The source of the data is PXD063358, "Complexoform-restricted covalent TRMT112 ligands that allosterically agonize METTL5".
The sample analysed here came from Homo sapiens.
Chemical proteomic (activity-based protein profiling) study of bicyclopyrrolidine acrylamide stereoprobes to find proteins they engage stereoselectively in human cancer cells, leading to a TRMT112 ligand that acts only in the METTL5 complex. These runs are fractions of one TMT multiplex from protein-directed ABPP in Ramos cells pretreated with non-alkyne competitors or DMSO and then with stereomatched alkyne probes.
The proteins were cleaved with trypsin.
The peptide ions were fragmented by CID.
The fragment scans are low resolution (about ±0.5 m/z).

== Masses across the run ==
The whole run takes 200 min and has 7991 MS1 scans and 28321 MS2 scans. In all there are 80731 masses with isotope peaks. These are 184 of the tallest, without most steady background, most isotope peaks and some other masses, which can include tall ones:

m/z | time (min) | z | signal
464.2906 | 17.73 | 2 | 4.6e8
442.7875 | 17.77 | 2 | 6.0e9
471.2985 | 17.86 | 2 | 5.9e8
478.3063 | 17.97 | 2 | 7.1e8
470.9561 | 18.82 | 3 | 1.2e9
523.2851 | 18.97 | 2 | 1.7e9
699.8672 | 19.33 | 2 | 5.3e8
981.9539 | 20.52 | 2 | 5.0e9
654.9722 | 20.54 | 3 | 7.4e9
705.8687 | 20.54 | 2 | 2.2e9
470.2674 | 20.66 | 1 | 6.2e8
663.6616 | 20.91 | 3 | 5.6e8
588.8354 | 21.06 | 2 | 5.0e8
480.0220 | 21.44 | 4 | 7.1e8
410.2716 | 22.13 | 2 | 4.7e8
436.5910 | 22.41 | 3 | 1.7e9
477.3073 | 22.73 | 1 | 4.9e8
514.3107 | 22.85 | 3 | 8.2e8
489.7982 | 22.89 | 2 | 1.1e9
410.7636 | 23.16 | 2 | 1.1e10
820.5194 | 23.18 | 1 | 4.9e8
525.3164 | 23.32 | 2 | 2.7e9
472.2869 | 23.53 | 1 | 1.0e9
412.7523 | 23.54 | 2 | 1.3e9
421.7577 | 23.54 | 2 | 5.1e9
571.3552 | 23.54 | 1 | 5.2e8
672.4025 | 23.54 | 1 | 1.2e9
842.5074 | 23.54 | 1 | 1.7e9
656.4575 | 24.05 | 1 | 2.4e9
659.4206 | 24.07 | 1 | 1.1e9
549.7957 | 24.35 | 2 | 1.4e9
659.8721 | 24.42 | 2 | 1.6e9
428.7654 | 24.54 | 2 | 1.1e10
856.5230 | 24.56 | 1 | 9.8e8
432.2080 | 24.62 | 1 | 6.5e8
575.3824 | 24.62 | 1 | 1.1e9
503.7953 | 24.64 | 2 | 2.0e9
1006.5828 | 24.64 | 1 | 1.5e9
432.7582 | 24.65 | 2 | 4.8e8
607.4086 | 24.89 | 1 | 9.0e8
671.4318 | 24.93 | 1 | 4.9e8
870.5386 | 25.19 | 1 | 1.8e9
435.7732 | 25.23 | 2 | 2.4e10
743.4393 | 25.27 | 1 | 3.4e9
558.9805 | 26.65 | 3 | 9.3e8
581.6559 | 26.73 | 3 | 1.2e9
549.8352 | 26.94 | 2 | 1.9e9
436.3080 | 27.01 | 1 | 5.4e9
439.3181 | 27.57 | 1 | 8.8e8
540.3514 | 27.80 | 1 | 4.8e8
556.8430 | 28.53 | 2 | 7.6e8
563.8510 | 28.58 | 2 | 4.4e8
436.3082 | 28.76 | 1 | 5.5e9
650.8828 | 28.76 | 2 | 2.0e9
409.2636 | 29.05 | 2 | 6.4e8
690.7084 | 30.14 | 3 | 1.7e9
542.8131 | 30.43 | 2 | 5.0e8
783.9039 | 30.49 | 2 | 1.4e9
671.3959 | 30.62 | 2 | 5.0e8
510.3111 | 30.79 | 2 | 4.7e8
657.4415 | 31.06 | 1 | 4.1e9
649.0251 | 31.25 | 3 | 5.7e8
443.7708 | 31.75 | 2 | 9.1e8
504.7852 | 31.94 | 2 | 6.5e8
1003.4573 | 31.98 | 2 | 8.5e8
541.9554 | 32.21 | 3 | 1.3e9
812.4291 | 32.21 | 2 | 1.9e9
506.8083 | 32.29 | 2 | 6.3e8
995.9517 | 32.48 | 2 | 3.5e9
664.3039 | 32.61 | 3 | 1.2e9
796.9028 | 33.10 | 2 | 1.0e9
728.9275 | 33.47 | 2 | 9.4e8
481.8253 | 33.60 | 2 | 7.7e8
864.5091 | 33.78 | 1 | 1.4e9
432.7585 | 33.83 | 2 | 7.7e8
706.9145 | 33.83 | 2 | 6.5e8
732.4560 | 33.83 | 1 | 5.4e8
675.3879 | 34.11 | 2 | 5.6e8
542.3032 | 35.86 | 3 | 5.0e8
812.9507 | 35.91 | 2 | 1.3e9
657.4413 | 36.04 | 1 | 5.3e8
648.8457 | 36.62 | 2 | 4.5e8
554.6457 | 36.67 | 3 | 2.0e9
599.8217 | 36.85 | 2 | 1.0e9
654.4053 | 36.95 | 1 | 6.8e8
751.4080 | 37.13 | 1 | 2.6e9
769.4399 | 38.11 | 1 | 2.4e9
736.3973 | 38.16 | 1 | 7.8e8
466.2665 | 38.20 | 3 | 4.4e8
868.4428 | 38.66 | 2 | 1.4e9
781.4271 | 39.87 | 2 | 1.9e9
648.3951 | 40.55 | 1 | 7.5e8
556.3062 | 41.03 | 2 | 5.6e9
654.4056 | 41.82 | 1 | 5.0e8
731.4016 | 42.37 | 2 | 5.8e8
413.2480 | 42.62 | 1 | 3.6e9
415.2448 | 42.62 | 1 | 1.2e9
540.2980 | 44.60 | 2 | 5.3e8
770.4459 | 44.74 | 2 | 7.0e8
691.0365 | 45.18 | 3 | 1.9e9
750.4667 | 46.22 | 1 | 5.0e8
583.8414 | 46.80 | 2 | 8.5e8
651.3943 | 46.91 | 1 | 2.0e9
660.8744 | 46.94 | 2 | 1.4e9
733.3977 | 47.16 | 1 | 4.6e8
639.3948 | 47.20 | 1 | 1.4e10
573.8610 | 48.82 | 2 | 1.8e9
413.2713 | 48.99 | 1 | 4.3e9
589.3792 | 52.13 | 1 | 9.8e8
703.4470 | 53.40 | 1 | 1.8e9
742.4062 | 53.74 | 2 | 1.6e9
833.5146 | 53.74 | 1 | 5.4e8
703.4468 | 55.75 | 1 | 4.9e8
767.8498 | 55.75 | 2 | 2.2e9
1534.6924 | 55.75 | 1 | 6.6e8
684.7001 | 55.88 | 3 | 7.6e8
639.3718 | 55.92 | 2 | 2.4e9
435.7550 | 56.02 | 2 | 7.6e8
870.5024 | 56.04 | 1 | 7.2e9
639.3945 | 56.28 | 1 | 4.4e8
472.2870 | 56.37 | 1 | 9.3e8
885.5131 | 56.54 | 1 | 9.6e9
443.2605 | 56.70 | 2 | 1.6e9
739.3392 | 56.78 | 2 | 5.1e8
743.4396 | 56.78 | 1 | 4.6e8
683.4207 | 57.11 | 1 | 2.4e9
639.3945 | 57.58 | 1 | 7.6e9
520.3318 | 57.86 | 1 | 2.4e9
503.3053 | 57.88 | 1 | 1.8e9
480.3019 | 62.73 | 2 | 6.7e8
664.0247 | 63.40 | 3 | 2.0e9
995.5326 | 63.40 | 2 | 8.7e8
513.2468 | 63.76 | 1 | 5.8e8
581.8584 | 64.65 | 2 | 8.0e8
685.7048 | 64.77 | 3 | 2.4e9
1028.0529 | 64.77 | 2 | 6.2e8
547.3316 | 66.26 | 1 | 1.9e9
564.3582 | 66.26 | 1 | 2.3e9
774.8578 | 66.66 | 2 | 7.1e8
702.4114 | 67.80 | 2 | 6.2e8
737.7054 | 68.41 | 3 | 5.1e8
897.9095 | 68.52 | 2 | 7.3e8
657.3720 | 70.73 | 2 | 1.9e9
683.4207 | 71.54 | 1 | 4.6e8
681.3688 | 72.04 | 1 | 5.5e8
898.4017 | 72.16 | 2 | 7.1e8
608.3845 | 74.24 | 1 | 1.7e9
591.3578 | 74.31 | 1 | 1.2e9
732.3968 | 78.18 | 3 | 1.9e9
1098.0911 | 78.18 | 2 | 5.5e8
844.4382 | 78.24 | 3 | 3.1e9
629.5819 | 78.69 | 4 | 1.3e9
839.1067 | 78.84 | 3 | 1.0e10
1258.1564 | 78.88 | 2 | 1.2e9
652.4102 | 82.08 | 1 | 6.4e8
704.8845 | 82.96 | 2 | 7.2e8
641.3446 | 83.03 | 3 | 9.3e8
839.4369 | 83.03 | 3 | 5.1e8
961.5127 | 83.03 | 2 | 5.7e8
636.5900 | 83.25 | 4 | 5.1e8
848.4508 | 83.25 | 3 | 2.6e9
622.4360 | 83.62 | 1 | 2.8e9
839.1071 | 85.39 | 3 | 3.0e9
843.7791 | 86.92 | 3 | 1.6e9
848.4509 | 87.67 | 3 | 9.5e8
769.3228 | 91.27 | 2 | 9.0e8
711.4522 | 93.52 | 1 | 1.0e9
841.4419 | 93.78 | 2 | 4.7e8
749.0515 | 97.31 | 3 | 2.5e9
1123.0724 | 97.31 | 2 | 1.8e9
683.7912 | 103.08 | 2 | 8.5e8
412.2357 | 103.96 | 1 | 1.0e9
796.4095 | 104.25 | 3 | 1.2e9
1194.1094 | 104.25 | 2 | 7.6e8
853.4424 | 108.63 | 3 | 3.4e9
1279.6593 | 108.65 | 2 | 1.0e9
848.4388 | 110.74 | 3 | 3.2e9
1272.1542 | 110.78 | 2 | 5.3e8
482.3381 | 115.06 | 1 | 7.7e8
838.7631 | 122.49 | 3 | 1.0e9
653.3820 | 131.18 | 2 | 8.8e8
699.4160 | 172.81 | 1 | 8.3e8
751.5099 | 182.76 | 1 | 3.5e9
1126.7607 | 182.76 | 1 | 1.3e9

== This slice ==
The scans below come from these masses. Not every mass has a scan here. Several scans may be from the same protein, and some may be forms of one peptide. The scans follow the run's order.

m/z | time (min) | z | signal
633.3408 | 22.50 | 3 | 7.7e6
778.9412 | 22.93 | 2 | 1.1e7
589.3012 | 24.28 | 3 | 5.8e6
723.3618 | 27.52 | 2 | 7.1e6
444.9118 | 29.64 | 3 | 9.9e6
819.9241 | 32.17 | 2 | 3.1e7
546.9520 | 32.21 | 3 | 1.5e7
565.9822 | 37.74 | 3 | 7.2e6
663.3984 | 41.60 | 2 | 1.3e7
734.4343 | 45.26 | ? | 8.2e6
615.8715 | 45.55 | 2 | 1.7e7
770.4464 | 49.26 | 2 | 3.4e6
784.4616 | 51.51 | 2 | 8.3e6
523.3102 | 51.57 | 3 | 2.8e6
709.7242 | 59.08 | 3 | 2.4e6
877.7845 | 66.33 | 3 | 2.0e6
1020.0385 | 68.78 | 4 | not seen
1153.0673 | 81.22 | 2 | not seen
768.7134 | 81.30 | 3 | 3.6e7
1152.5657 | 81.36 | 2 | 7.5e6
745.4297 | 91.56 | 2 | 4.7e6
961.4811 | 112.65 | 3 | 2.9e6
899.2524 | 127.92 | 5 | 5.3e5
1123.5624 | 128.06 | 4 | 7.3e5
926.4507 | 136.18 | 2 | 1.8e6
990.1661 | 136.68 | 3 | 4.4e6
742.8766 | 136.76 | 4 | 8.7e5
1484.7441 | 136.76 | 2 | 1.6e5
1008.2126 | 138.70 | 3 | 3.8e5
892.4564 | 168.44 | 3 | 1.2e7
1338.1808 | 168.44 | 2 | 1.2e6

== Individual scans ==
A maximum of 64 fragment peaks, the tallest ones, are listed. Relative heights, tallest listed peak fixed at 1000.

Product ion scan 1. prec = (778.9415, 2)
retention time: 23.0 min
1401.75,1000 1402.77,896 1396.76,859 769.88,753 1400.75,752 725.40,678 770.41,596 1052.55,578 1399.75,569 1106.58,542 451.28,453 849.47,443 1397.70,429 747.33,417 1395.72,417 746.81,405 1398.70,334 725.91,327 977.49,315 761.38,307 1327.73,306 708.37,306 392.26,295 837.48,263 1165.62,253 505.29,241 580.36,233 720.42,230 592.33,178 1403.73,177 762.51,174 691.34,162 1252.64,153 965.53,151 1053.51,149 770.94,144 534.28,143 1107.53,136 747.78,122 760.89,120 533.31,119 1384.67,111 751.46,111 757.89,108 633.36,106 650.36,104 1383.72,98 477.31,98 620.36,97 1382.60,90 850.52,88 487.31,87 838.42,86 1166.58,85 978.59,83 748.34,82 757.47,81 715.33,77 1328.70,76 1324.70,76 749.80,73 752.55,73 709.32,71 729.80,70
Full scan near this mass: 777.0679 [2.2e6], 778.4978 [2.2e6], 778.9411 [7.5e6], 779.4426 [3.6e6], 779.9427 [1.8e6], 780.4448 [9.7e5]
Proposed sequence: [TMTpro]-SISQEQEK[TMTpro]
Estimated confidence: 99%
From: TBC1 domain family member 15 (TBC1D15, Q8TC07)
Ion assignments:
mz,ion
769.88,prec-18^2
1052.55,y6
1106.58,b7
451.28,y1
849.47,b5
977.49,b6
708.37,y3
392.26,b1
837.48,y4
1165.62,y7
505.29,b2
580.36,y2
720.42,b4
592.33,b3
691.34,y3-17
965.53,y5
1053.51,y6 M+1
1107.53,b7 M+1
477.31,a2
850.52,b5 M+1
487.31,b2-18
838.42,y4 M+1
1166.58,y7 M+1
978.59,b6 M+1
709.32,y3 M+1

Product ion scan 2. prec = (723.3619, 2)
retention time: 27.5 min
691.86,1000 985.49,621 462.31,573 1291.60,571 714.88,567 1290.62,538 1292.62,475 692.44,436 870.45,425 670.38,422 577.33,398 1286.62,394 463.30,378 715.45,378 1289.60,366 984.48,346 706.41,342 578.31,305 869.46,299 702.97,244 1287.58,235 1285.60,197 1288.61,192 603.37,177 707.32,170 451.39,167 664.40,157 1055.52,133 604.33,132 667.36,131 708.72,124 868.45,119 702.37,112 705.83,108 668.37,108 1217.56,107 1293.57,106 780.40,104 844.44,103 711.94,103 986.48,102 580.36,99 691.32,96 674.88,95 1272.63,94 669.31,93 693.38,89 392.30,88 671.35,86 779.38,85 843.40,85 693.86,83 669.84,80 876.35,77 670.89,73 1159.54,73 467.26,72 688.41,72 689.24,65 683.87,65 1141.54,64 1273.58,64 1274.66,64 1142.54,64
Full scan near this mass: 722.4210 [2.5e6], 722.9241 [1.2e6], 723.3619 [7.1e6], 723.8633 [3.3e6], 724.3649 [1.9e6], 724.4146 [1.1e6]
Proposed sequence: [TMTpro]-SFQSDDSSLR
Estimated confidence: 99%
From: Mis18-binding protein 1 (MIS18BP1, Q6P0N0)
Ion assignments:
mz,ion
462.31,y4
692.44,y6
577.33,y5
984.48,b6
869.46,b5
667.36,b3
693.38,y6 M+1
392.30,b1
779.38,y7
1141.54,b8-17

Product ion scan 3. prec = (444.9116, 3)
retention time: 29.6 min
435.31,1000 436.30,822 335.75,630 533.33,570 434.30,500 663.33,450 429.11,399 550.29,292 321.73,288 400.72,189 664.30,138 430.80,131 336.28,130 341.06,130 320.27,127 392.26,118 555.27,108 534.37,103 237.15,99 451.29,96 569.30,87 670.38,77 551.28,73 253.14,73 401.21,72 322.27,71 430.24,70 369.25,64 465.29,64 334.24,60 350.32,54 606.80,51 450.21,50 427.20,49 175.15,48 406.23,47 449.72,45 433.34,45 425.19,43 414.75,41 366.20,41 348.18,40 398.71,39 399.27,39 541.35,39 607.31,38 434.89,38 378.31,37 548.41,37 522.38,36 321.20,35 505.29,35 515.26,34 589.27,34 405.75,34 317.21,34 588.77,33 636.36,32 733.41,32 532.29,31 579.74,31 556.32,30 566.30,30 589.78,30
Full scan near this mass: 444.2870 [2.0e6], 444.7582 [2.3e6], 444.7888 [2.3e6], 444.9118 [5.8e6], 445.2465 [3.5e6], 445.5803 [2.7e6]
Proposed sequence: [TMTpro]-EVHLDPYR
Estimated confidence: 99%
From: E3 ubiquitin-protein ligase RNF144B (RNF144B, Q7Z419)
Ion assignments:
mz,ion
435.31,y3
335.75,b3^2
533.33,b2
434.30,b1
663.33,y5
550.29,y4
400.72,y6^2
664.30,y5 M+1
320.27,y2-18
534.37,b2 M+1
670.38,b3
551.28,y4 M+1
175.15,y1
406.23,a1

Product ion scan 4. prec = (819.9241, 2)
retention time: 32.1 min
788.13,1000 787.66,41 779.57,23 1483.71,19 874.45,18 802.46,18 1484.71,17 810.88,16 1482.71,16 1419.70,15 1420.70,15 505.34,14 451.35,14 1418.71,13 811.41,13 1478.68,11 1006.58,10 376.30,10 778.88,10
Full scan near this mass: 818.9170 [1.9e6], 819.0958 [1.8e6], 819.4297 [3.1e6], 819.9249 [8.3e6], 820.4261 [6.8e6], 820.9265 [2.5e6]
Proposed sequence: [TMTpro]-AEM[Oxidation]LGAINQESR
Estimated confidence: 90%
From: Inositol 1,4,5-triphosphate receptor associated 2 (IRAG2, Q12912)
Ion assignments:
mz,ion
505.34,b2
1006.58,b7
376.30,b1

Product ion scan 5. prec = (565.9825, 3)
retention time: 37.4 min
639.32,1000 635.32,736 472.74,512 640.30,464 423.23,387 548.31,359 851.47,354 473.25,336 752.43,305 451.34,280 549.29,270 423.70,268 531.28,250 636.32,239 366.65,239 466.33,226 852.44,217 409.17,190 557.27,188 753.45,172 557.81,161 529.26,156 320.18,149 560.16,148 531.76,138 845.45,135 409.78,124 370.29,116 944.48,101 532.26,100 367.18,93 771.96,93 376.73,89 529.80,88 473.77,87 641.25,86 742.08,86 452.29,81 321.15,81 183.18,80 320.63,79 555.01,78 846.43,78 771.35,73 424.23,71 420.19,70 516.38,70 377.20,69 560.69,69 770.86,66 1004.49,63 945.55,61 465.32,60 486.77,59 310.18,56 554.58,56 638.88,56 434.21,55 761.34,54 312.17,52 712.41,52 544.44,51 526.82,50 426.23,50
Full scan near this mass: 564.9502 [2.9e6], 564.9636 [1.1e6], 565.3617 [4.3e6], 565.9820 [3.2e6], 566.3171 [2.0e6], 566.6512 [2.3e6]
Proposed sequence: [TMTpro]-DSQPIVLPTEHR
Estimated confidence: 99%
From: E3 ubiquitin-protein ligase RNF144B (RNF144B, Q7Z419)
Ion assignments:
mz,ion
639.32,y5
635.32,b3
472.74,b6^2
640.30,y5 M+1
423.23,b5^2 or y3-18
851.47,y7
752.43,y6
531.28,y9^2
636.32,b3 M+1
852.44,y7 M+1
753.45,y6 M+1
529.26,b7^2
320.18,y5^2
560.16,prec-18^3
845.45,b5
944.48,b6
376.73,y6^2
846.43,b5 M+1
420.19,b1
945.55,b6 M+1
638.88,y11^2
761.34,b11^2
312.17,y2

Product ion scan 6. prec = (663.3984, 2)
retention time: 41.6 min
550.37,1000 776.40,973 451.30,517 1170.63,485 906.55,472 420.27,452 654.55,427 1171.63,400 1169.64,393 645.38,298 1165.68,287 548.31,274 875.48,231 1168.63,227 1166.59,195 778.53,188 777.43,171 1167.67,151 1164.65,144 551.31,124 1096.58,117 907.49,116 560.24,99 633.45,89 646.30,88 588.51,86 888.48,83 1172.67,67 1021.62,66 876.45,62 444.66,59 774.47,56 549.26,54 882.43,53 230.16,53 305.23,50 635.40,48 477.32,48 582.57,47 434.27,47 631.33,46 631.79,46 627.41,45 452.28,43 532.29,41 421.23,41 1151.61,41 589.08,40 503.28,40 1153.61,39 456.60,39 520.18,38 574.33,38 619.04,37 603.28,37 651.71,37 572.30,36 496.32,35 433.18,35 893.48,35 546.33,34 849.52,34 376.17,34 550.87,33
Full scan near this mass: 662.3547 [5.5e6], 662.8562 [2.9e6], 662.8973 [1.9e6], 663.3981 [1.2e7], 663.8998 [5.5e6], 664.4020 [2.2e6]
Proposed sequence: [TMTpro]-DGALDVK[TMTpro]
Estimated confidence: 60%
Alternatives: none of these - 40%
From: Inositol 1,4,5-triphosphate receptor associated 2 (IRAG2, Q12912), if the peptide is right
Ion assignments:
mz,ion
550.37,y2
776.40,b5
451.30,y1
906.55,y6
420.27,b1
654.55,prec-18^2
548.31,b3
875.48,b6
778.53,y4
777.43,b5 M+1
907.49,y6 M+1
888.48,y6-18
876.45,b6 M+1
549.26,b3 M+1
477.32,b2
434.27,y1-17
452.28,y1 M+1
532.29,y2-18
421.23,b1 M+1
849.52,y5

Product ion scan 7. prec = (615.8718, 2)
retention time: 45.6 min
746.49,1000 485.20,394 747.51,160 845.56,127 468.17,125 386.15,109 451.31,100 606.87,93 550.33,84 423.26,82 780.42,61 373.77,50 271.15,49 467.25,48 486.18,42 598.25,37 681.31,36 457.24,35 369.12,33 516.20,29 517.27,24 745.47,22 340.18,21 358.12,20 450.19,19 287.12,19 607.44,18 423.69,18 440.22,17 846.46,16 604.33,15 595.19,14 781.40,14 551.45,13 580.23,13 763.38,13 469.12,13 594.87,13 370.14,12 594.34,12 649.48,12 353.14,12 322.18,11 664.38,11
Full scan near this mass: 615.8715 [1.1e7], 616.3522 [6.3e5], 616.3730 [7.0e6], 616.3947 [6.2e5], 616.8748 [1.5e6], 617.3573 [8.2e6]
Proposed sequence: DNGVVPVVK[TMTpro]
Estimated confidence: 99%
From: Leucine--tRNA ligase, cytoplasmic (LARS1, Q9P2J5)
Ion assignments:
mz,ion
746.49,y4
485.20,b5
747.51,y4 M+1
845.56,y5
468.17,b5-17
386.15,b4
451.31,y1
606.87,prec-18^2
550.33,y2
423.26,y5^2
780.42,b8
373.77,y4^2
467.25,b5-18
486.18,b5 M+1
681.31,b7
457.24,a5
369.12,b4-17
846.46,y5 M+1
781.40,b8 M+1
551.45,y2 M+1
469.12,b5-17 M+1

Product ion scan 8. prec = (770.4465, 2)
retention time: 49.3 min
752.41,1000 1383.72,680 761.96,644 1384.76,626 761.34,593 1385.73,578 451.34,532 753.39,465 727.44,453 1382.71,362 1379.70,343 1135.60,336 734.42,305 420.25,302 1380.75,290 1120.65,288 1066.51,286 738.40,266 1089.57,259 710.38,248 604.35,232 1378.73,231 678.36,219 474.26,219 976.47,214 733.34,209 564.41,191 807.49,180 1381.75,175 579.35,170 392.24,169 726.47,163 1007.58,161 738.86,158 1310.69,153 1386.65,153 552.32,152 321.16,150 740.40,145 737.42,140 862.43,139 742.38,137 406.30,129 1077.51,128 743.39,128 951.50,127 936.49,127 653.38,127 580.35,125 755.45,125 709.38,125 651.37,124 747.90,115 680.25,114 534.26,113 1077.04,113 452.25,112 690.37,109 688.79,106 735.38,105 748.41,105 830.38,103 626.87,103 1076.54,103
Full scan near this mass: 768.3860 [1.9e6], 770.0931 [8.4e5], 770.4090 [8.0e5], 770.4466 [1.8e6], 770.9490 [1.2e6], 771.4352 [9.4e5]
Proposed sequence: [TMTpro]-DLAEENLK[TMTpro]
Estimated confidence: 99%
From: Inositol 1,4,5-triphosphate receptor associated 2 (IRAG2, Q12912)
Ion assignments:
mz,ion
761.34,prec-18^2
451.34,y1
420.25,b1
1120.65,y7
1089.57,b7
604.35,b3
678.36,y3
976.47,b6
733.34,b4
564.41,y2
807.49,y4
392.24,a1
1007.58,y6
862.43,b5
936.49,y5
452.25,y1 M+1

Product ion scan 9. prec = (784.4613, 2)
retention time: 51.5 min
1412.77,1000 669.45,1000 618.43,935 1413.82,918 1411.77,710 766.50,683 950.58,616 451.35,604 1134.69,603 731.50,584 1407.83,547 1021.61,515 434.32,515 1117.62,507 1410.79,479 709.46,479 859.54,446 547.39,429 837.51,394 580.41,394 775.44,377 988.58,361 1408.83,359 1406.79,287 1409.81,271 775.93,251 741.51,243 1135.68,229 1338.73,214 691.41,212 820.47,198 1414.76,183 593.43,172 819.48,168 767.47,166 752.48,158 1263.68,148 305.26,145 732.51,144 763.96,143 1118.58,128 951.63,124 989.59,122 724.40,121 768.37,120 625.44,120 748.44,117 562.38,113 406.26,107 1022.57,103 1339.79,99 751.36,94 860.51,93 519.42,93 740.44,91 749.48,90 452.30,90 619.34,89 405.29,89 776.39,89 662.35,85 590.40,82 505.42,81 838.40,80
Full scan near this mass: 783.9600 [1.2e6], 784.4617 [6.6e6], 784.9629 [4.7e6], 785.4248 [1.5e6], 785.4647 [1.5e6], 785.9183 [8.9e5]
Proposed sequence: [TMTpro]-ELALQEEK[TMTpro]
Estimated confidence: 99%
From: AP-1 complex-associated regulatory protein (AP1AR, Q63HQ0)
Ion assignments:
mz,ion
618.43,b3
950.58,y5
451.35,y1
1134.69,y7
731.50,b4
1021.61,y6
434.32,b1
1117.62,b7
709.46,y3
859.54,b5
547.39,b2
837.51,y4
580.41,y2
775.44,prec-18^2
988.58,b6
1135.68,y7 M+1
691.41,y3-18
820.47,y4-17
819.48,y4-18
732.51,b4 M+1
1118.58,b7 M+1
951.63,y5 M+1
989.59,b6 M+1
562.38,y2-18
406.26,a1
1022.57,y6 M+1
860.51,b5 M+1
519.42,a2
452.30,y1 M+1
619.34,b3 M+1
590.40,a3
838.40,y4 M+1

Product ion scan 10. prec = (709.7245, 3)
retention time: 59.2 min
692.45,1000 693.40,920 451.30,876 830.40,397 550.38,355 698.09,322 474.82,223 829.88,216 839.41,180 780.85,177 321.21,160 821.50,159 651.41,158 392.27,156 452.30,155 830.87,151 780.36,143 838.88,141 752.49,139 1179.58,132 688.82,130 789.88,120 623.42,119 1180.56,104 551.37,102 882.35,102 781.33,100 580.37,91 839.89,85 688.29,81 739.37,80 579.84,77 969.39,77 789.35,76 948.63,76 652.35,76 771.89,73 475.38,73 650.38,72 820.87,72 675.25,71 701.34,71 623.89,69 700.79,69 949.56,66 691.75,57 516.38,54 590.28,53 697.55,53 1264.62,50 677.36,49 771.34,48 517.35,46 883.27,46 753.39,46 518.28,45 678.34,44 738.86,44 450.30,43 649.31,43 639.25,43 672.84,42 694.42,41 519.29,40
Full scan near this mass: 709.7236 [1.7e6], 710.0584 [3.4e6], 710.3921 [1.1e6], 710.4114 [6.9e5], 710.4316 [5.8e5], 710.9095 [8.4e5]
Proposed sequence: EHASGDSVVSPLPVTTVK[TMTpro]
Estimated confidence: 99%
From: Inositol 1,4,5-triphosphate receptor associated 2 (IRAG2, Q12912)
Ion assignments:
mz,ion
451.30,y1
550.38,y2
474.82,y6^2
829.88,b17-18^2
839.41,b17^2
651.41,y3
392.27,b8^2
452.30,y1 M+1
780.36,b16-18^2
752.49,y4
1179.58,b12
688.82,b14^2
789.88,b16^2
623.42,y9^2
1180.56,b12 M+1
551.37,y2 M+1
882.35,b9
580.37,y8^2
969.39,b10
948.63,y6
652.35,y3 M+1
590.28,b12^2
883.27,b9 M+1
753.39,y4 M+1
738.86,b15^2
672.84,y10^2

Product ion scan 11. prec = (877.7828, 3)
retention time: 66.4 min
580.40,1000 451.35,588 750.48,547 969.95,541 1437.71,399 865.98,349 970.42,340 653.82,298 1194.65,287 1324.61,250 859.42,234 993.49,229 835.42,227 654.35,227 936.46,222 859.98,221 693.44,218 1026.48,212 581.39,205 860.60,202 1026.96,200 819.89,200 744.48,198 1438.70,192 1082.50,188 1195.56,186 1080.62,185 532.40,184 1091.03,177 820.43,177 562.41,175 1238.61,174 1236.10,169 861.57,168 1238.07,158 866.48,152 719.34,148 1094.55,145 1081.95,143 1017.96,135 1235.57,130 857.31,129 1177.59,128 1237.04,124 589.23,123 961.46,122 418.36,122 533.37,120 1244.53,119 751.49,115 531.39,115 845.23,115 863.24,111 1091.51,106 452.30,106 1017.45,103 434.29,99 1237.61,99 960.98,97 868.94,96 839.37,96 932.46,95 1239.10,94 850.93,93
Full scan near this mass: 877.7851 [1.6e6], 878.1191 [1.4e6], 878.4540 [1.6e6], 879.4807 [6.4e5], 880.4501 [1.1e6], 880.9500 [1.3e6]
Proposed sequence: [TMTpro]-EVGNMTGTTEINSDQGLEK[TMTpro]
Estimated confidence: 99%
From: YY1-associated protein 1 (YY1AP1, Q9H869)
Ion assignments:
mz,ion
580.40,y2
451.35,y1
750.48,y4
969.95,b16^2
1437.71,b11
1194.65,y8
1324.61,b10
993.49,b7 or y6
835.42,b5
936.46,b6
693.44,y3
1026.48,b17^2
581.39,y2 M+1
819.89,y12^2 or b13^2
1438.70,b11 M+1
1080.62,y7
562.41,a3 or y2-18
719.34,b11^2 or y10^2
1094.55,b8
1177.59,y8-17 or b9-18
751.49,y4 M+1
452.30,y1 M+1
1017.45,b17-18^2
434.29,b1
960.98,b16-18^2
932.46,b15-18^2

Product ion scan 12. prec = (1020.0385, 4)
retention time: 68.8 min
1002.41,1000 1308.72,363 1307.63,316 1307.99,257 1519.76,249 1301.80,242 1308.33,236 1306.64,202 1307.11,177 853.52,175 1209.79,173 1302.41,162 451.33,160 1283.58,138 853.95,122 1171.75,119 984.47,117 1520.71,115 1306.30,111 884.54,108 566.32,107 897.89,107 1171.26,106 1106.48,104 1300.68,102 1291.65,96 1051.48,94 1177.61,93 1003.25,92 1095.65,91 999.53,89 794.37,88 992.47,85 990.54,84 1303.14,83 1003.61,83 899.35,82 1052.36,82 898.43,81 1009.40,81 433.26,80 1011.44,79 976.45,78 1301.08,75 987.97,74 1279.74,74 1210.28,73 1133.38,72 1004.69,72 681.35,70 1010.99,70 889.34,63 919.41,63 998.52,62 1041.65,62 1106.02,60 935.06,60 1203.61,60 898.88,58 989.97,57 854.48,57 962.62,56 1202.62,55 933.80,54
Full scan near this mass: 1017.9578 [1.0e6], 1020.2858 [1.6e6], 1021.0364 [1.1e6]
Proposed sequence: [TMTpro]-QNENEEENLDK[TMTpro]EQTGNLK[TMTpro]QELDDK[TMTpro]
Estimated confidence: 99%
From: ATP-dependent RNA helicase DDX24 (DDX24, Q9GZR7)
Ion assignments:
mz,ion
1519.76,b10
1209.79,b23^3 or y23-18^3
451.33,y1
1520.71,b10 M+1
884.54,y10^2
566.32,y2
1291.65,b8
1051.48,y6
1177.61,b7
999.53,y12^2
794.37,y4
433.26,b1
976.45,b11^2
1279.74,y14^2
681.35,y3
919.41,b5
935.06,y11^2
989.97,y12-18^2

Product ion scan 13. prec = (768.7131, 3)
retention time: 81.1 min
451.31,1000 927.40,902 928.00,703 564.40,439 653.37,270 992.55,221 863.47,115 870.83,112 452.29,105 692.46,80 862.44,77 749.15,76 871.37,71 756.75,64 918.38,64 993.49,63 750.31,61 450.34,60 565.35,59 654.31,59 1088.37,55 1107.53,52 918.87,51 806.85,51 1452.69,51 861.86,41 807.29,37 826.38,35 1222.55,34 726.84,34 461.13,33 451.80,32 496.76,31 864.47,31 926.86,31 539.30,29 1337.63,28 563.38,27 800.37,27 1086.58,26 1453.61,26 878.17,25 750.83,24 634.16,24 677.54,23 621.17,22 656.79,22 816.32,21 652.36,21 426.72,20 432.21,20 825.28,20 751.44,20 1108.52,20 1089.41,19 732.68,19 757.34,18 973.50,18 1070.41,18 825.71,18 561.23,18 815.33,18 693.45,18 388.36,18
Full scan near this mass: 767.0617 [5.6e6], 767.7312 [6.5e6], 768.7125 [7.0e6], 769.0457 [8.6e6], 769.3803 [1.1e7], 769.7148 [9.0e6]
Proposed sequence: [TMTpro]-SFNPLEDDDDC[Carbamidomethyl]QIK[TMTpro]
Estimated confidence: 99%
From: Inositol 1,4,5-triphosphate receptor associated 2 (IRAG2, Q12912)
Ion assignments:
mz,ion
451.31,y1
927.40,b13^2
564.40,y2
653.37,b3
992.55,b6
863.47,b5
870.83,b12^2
692.46,y3
918.38,b13-18^2
993.49,b6 M+1
565.35,y2 M+1
654.31,b3 M+1
1107.53,b7
806.85,b11^2
1452.69,b10
861.86,b12-18^2
826.38,y11^2
1222.55,b8
726.84,b10^2
864.47,b5 M+1
539.30,b2
1337.63,b9
1453.61,b10 M+1
656.79,y8^2
426.72,y4^2
1108.52,b7 M+1
693.45,y3 M+1

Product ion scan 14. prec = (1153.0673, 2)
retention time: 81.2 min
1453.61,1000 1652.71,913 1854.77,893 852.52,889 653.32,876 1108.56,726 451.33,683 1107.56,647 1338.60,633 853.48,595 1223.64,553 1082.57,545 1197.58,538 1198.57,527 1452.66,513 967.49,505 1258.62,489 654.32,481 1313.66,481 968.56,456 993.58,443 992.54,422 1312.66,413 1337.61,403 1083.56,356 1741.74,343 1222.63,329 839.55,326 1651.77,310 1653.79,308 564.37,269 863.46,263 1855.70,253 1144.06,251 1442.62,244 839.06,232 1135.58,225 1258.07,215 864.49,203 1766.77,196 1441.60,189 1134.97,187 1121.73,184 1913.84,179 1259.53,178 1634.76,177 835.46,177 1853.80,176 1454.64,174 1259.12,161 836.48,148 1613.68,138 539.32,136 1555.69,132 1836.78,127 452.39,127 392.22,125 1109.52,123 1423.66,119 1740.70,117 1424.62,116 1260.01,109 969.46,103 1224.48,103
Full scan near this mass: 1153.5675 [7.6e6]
Proposed sequence: [TMTpro]-SFNPLEDDDDC[Carbamidomethyl]QIK[TMTpro] picked at isotope +1
Estimated confidence: 95%
From: Inositol 1,4,5-triphosphate receptor associated 2 (IRAG2, Q12912)
Ion assignments:
mz,ion
852.52,y4
653.32,b3
451.33,y1
1107.56,b7
853.48,y4 M+1
1082.57,y6
1197.58,y7
1452.66,b10
967.49,y5
654.32,b3 M+1
992.54,b6
1312.66,y8
1337.61,b9
1083.56,y6 M+1
1222.63,b8
1651.77,y11
564.37,y2
863.46,b5
1441.60,y9
1634.76,y11-17
835.46,a5 or y4-17
1853.80,b13
539.32,b2
1836.78,b13-17
452.39,y1 M+1
392.22,b1
1423.66,y9-18
1740.70,b12
1424.62,y9-18 M+1

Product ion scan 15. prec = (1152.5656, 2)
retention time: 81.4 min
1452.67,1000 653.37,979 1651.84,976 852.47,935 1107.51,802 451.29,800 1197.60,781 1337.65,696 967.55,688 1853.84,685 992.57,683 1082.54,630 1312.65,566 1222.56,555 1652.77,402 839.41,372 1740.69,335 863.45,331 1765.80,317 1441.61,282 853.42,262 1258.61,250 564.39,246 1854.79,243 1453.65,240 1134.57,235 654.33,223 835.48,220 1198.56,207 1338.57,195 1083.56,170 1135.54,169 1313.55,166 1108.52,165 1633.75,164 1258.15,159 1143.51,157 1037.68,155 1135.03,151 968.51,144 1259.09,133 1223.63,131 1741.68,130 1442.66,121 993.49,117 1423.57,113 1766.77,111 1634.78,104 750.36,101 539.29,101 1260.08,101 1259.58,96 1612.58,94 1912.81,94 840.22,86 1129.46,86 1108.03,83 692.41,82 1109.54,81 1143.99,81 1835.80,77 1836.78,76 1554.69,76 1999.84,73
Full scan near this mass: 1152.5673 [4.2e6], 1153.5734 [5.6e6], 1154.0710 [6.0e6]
Same neutral mass as scan 13, in a different charge state and at about the same time. Shared peaks include that scan's b6, b7, b8, b9, b10, y1, y2 and y3.
Proposed sequence: [TMTpro]-SFNPLEDDDDC[Carbamidomethyl]QIK[TMTpro]
Estimated confidence: 99%
From: Inositol 1,4,5-triphosphate receptor associated 2 (IRAG2, Q12912)
Ion assignments:
mz,ion
1452.67,b10
653.37,b3
1651.84,y11
852.47,y4
1107.51,b7
451.29,y1
1197.60,y7
1337.65,b9
967.55,y5
1853.84,b13
992.57,b6
1082.54,y6
1312.65,y8
1222.56,b8
1652.77,y11 M+1
1740.69,b12
863.45,b5
1765.80,y12
1441.61,y9
853.42,y4 M+1
564.39,y2
1854.79,b13 M+1
1453.65,b10 M+1
654.33,b3 M+1
835.48,a5 or y4-17
1198.56,y7 M+1
1338.57,b9 M+1
1083.56,y6 M+1
1313.55,y8 M+1
1633.75,y11-18
1143.51,prec-18^2
968.51,y5 M+1
1223.63,b8 M+1
1741.68,b12 M+1
1442.66,y9 M+1
993.49,b6 M+1
1423.57,y9-18
1766.77,y12 M+1
750.36,b4
539.29,b2
1612.58,b11
1912.81,y13
692.41,y3
1835.80,b13-18
1554.69,y10

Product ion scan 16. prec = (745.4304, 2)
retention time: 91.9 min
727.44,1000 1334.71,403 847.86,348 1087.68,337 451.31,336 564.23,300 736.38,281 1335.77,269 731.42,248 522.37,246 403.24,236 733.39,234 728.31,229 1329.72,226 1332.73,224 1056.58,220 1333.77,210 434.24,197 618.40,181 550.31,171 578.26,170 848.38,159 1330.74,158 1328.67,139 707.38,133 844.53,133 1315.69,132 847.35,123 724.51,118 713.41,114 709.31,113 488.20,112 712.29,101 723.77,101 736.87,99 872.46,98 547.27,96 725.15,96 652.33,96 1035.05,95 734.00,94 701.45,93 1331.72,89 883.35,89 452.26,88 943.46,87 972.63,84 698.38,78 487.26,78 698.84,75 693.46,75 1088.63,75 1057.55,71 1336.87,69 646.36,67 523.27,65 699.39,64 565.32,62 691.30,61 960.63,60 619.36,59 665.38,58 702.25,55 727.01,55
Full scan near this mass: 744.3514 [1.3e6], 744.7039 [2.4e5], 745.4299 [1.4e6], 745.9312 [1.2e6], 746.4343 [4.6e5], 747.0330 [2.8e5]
Proposed sequence: [TMTpro]-ELALLQDVER
Estimated confidence: 99%
From: Protein aurora borealis (BORA, Q6PGQ7)
Ion assignments:
mz,ion
1087.68,b7
736.38,prec-18^2
731.42,b4
403.24,y3
1056.58,y9
434.24,b1
618.40,b3
844.53,b5
1315.69,b9
713.41,b4-18
872.46,y7
547.27,b2
943.46,y8
972.63,b6
1088.63,b7 M+1
1057.55,y9 M+1
646.36,y5
619.36,b3 M+1

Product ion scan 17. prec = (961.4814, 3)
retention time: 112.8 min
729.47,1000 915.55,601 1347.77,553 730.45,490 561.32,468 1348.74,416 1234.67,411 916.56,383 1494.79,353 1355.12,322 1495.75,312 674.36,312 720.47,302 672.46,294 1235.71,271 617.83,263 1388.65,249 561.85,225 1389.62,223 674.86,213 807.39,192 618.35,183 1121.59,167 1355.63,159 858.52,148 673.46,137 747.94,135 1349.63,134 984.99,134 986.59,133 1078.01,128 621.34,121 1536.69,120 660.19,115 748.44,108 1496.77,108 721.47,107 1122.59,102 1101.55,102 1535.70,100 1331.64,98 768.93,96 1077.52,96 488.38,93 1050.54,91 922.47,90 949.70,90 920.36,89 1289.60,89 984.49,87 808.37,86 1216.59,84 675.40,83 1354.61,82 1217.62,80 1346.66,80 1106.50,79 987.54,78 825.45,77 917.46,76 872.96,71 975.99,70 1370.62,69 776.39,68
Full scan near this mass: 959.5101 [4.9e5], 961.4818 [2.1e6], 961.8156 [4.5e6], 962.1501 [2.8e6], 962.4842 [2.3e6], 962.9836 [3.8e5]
Proposed sequence: [TMTpro]-TGGTVSDQALLFGDDDAGEGPSSLIR
Estimated confidence: 99%
From: ATP-dependent RNA helicase DDX24 (DDX24, Q9GZR7)
Ion assignments:
mz,ion
729.47,y7
915.55,y9
1347.77,b11
730.45,y7 M+1
561.32,b9^2
1348.74,b11 M+1
1234.67,b10
916.56,y9 M+1
1494.79,b12
1355.12,b25^2
1495.75,b12 M+1
674.36,b11^2
720.47,b5
672.46,y6
1235.71,b10 M+1
1388.65,y14
1389.62,y14 M+1
807.39,b6
1121.59,b9
858.52,y8
673.46,y6 M+1
986.59,y10
1078.01,b19^2
621.34,b4
721.47,b5 M+1
1122.59,b9 M+1
1101.55,y11
1535.70,y15
1331.64,y13
488.38,y4
1050.54,b8
922.47,b7
984.49,b17^2
808.37,b6 M+1
1216.59,y12
1106.50,b20^2
987.54,y10 M+1
1370.62,y14-18
776.39,b13^2

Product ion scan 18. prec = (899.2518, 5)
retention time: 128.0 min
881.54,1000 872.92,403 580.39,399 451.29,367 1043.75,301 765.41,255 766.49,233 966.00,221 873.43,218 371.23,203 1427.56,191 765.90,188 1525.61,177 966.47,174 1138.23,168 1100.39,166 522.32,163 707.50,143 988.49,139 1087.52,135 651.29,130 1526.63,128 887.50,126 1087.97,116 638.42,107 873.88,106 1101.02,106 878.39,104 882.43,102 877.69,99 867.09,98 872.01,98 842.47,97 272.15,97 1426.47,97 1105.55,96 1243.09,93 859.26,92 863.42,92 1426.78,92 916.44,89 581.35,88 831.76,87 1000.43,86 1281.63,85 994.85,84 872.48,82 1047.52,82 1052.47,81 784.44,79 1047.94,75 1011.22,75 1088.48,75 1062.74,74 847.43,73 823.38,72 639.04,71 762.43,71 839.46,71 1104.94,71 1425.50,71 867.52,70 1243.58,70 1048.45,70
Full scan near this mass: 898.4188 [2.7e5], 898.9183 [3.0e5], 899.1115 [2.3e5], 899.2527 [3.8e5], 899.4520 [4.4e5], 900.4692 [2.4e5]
Proposed sequence: [TMTpro]-YTEEGK[TMTpro]DVDVSVYDFEEEQQEGLLSEVNAEK[TMTpro] picked at isotope +1
Estimated confidence: 70%
Alternatives: [TMTpro]-YTEEGK[TMTpro]DVDVSVYDFEEEQQEGLLSEVN[Deamidated]AEK[TMTpro] - 5%; [TMTpro]-YTEEGK[TMTpro]DVDVSVYDFEEEQQ[Deamidated]EGLLSEVNAEK[TMTpro] - 5%; [TMTpro]-YTEEGK[TMTpro]DVDVSVYDFEEEQ[Deamidated]QEGLLSEVNAEK[TMTpro] - 5%; none of these - 15%
From: Transcriptional repressor CTCF (CTCF, P49711)
Ion assignments, assuming the first:
mz,ion
872.92,b10^2
580.39,y2
451.29,y1
765.41,y4
966.00,b12^2
765.90,b8^2
651.29,y3
1105.55,b14^2
1243.09,b16^2
916.44,b11^2
581.35,y2 M+1
1047.52,b13^2
847.43,y5-17
823.38,b9^2

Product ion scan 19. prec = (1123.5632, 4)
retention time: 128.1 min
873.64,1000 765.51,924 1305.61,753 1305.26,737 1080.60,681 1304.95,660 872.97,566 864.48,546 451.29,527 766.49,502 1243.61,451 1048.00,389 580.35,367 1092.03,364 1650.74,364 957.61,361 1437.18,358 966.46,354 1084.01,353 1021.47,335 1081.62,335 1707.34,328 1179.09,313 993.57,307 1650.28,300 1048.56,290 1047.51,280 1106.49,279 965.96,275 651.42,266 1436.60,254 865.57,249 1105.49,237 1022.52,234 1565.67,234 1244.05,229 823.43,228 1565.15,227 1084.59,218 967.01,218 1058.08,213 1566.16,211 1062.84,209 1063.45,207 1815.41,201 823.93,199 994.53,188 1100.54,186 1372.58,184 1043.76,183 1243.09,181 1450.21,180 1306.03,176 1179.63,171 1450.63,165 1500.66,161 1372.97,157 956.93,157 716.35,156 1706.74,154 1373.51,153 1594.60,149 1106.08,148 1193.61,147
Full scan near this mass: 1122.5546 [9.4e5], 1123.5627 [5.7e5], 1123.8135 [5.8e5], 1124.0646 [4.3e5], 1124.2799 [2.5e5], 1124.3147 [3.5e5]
Proposed sequence: [TMTpro]-YTEEGK[TMTpro]DVDVSVYDFEEEQQEGLLSEVNAEK[TMTpro]
Estimated confidence: 99%
From: Transcriptional repressor CTCF (CTCF, P49711)
Ion assignments:
mz,ion
765.51,y4
1080.60,y7
872.97,b10^2
864.48,y5
451.29,y1
766.49,y4 M+1
1243.61,b16^2
580.35,y2
1081.62,y7 M+1
1179.09,b15^2
993.57,y6
1650.28,b23^2
1047.51,b13^2
965.96,b12^2
651.42,y3
1436.60,b19^2
865.57,y5 M+1
823.43,b9^2
1565.15,b21^2
994.53,y6 M+1
1372.58,b18^2
1500.66,b20^2
716.35,b7^2
1706.74,b24^2
1193.61,y8

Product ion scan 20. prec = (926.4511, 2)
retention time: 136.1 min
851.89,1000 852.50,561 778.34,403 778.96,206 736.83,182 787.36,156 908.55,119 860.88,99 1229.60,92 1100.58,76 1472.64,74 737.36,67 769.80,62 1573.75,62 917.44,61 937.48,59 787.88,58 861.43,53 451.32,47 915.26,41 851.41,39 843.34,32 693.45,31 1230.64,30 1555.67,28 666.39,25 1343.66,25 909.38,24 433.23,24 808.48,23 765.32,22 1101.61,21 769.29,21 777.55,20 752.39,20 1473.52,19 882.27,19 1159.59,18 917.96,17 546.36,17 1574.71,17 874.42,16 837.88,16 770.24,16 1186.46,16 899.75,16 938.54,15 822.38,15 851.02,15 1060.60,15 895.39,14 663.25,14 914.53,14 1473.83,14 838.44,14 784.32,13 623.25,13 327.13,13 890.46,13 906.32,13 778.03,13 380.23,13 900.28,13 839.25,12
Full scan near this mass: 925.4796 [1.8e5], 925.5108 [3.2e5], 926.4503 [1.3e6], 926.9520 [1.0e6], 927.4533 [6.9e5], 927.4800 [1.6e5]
Proposed sequence: [TMTpro]-QIFDEYENETFL
Estimated confidence: 90%
From: MOB-like protein phocein (MOB4, Q9Y3A3)
Ion assignments:
mz,ion
1229.60,b7
1100.58,b6
1472.64,b9
1573.75,b10
917.44,prec-18^2
937.48,b5
693.45,b3
1230.64,b7 M+1
1555.67,b10-18
1343.66,b8
433.23,b1
808.48,b4
1101.61,b6 M+1
1473.52,b9 M+1
1574.71,b10 M+1
938.54,b5 M+1
380.23,y3

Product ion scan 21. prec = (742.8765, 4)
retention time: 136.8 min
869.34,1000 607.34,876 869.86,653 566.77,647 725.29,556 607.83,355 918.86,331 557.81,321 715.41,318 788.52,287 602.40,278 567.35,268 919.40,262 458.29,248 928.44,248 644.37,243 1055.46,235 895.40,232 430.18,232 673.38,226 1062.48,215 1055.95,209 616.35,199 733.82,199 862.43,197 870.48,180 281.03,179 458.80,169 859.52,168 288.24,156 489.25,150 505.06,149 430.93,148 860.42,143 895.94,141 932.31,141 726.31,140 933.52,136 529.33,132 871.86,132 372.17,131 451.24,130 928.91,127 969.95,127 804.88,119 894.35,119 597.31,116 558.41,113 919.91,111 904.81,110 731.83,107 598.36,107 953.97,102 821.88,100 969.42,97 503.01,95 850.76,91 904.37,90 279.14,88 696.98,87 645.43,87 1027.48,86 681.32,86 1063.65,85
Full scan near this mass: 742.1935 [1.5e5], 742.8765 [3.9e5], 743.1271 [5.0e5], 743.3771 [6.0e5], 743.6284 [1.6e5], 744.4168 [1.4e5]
Proposed sequence: [TMTpro]-LALADAGDTVEDANFVEAM[Oxidation]ADAGILR
Estimated confidence: 99%
From: Leucine--tRNA ligase, cytoplasmic (LARS1, Q9P2J5)
Ion assignments:
mz,ion
869.34,y16^2
566.77,b9^2
918.86,y17^2
715.41,y7
788.52,b5
602.40,b3
458.29,y4
644.37,y6
1055.46,y20^2
673.38,b4
1062.48,y10
862.43,y8
859.52,b6
288.24,y2
489.25,b2
933.52,y9
529.33,y5
969.95,y18^2
804.88,y15^2
953.97,b16^2
904.37,b15^2
645.43,y6 M+1
1027.48,y19^2
1063.65,y10 M+1

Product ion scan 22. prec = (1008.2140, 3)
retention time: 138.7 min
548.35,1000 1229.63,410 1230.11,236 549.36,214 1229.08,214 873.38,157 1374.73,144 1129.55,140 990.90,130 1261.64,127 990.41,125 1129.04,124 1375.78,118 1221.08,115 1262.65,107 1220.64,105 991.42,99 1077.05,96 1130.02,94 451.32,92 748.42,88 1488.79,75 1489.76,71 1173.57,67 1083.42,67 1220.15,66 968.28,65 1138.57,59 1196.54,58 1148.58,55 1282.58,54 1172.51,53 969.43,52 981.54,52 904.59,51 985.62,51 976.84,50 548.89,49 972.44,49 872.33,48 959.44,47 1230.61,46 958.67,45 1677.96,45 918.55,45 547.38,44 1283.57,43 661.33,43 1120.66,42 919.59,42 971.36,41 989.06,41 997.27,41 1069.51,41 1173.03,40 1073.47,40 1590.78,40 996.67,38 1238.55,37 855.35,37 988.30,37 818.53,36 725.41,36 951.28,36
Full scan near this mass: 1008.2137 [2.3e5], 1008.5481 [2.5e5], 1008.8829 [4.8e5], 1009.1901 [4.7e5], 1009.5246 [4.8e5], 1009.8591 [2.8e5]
Proposed sequence: [TMTpro]-EIELEETLLNTSGPEDSISIPK[TMTpro]
Estimated confidence: 99%
From: GAS2-like protein 3 (GAS2L3, Q86XJ1)
Ion assignments:
mz,ion
548.35,y2
1229.08,b20-18^2
1374.73,b9
1261.64,b8
1129.04,b18-18^2
1375.78,b9 M+1
1262.65,b8 M+1
451.32,y1
748.42,y4
1488.79,b10
1489.76,b10 M+1
1148.58,b7
918.55,b5
547.38,b2
661.33,y3

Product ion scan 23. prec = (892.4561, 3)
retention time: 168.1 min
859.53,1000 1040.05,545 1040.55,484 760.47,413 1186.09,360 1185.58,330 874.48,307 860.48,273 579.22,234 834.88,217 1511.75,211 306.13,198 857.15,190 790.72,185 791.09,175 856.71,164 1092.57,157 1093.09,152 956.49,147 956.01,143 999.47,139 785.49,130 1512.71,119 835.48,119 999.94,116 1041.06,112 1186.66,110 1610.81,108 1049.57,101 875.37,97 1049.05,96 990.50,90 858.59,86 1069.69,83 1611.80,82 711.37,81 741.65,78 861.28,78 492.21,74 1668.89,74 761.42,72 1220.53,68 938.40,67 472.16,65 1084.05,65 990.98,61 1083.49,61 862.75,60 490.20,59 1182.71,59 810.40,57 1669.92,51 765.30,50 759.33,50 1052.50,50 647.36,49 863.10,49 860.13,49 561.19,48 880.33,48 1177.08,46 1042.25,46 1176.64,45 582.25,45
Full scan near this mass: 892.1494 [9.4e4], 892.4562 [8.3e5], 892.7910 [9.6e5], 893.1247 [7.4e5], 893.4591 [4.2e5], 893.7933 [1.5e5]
Proposed sequence: [TMTpro]-DNLIVPILEEEVQNSVSGESEA
Estimated confidence: 99%
From: MOB-like protein phocein (MOB4, Q9Y3A3)
Ion assignments:
mz,ion
859.53,b5
1040.05,b16-18^2
760.47,b4
1186.09,b19^2
579.22,y6
834.88,b12^2
306.13,y3
1092.57,b17^2
956.01,b14^2
999.47,b15^2
785.49,b11^2
1049.05,b16^2
990.50,b15-18^2 or y10-17
1069.69,b7
492.21,y5
1668.89,b12
761.42,b4 M+1
1083.49,b17-18^2
1182.71,b8
1669.92,b12 M+1
765.30,y8
647.36,b3
561.19,y6-18
1176.64,b19-18^2

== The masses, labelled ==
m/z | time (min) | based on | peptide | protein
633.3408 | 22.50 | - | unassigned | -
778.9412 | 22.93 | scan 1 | [TMTpro]-SISQEQEK[TMTpro] | TBC1D15
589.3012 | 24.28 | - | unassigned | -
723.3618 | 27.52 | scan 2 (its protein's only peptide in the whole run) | [TMTpro]-SFQSDDSSLR | MIS18BP1 (rests on one peptide)
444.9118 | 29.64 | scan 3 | [TMTpro]-EVHLDPYR | RNF144B
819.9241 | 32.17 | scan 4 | [TMTpro]-AEM[Oxidation]LGAINQESR | IRAG2
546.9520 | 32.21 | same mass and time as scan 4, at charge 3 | [TMTpro]-AEM[Oxidation]LGAINQESR | IRAG2
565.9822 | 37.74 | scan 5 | [TMTpro]-DSQPIVLPTEHR | RNF144B
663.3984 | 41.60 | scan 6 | [TMTpro]-DGALDVK[TMTpro] (uncertain) | IRAG2, if the peptide is right
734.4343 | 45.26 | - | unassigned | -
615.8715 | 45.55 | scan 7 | DNGVVPVVK[TMTpro] | LARS1
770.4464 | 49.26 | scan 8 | [TMTpro]-DLAEENLK[TMTpro] | IRAG2
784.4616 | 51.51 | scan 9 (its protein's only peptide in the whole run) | [TMTpro]-ELALQEEK[TMTpro] | AP1AR (rests on one peptide)
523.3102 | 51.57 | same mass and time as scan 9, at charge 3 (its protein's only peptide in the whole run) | [TMTpro]-ELALQEEK[TMTpro] | AP1AR (rests on one peptide)
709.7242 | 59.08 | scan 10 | EHASGDSVVSPLPVTTVK[TMTpro] | IRAG2
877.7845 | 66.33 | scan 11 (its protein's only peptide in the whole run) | [TMTpro]-EVGNMTGTTEINSDQGLEK[TMTpro] | YY1AP1 (rests on one peptide)
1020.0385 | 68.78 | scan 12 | [TMTpro]-QNENEEENLDK[TMTpro]EQTGNLK[TMTpro]QELDDK[TMTpro] | DDX24
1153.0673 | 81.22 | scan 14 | [TMTpro]-SFNPLEDDDDC[Carbamidomethyl]QIK[TMTpro] picked at isotope +1 | IRAG2
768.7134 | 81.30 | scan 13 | [TMTpro]-SFNPLEDDDDC[Carbamidomethyl]QIK[TMTpro] | IRAG2
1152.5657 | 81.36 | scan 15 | [TMTpro]-SFNPLEDDDDC[Carbamidomethyl]QIK[TMTpro] | IRAG2
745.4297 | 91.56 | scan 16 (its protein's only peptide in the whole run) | [TMTpro]-ELALLQDVER | BORA (rests on one peptide)
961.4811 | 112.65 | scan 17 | [TMTpro]-TGGTVSDQALLFGDDDAGEGPSSLIR | DDX24
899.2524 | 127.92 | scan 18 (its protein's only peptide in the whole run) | [TMTpro]-YTEEGK[TMTpro]DVDVSVYDFEEEQQEGLLSEVNAEK[TMTpro] picked at isotope +1 (modification uncertain) | CTCF (rests on one peptide)
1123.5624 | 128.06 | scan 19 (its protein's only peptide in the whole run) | [TMTpro]-YTEEGK[TMTpro]DVDVSVYDFEEEQQEGLLSEVNAEK[TMTpro] | CTCF (rests on one peptide)
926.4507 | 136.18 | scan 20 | [TMTpro]-QIFDEYENETFL | MOB4
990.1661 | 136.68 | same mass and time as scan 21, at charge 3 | [TMTpro]-LALADAGDTVEDANFVEAM[Oxidation]ADAGILR | LARS1
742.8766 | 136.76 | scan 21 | [TMTpro]-LALADAGDTVEDANFVEAM[Oxidation]ADAGILR | LARS1
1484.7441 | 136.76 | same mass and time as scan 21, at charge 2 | [TMTpro]-LALADAGDTVEDANFVEAM[Oxidation]ADAGILR | LARS1
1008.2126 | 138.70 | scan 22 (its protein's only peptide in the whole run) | [TMTpro]-EIELEETLLNTSGPEDSISIPK[TMTpro] | GAS2L3 (rests on one peptide)
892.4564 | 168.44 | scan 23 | [TMTpro]-DNLIVPILEEEVQNSVSGESEA | MOB4
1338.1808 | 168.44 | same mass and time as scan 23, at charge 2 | [TMTpro]-DNLIVPILEEEVQNSVSGESEA | MOB4

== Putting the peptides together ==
- Scans 3 and 5: 2 peptides of E3 ubiquitin-protein ligase RNF144B (RNF144B, Q7Z419). These scans cover residues 111-118 and 168-179 of its 303 residues.
- Scans 4, 8, 10, 13, 14 and 15: 4 peptides of Inositol 1,4,5-triphosphate receptor associated 2 (IRAG2, Q12912). These scans cover residues 176-193, 240-247, 295-306 and 345-358 of its 555 residues. Scan 6 may belong here too.
- Scans 7 and 21: 2 peptides of Leucine--tRNA ligase, cytoplasmic (LARS1, Q9P2J5). These scans cover residues 342-350 and 741-766 of its 1176 residues.
- Scans 12 and 17: 2 peptides of ATP-dependent RNA helicase DDX24 (DDX24, Q9GZR7). These scans cover residues 321-346 and 353-376 of its 859 residues.
- Scans 20 and 23: 2 peptides of MOB-like protein phocein (MOB4, Q9Y3A3). These scans cover residues 176-187 and 204-225 of its 225 residues.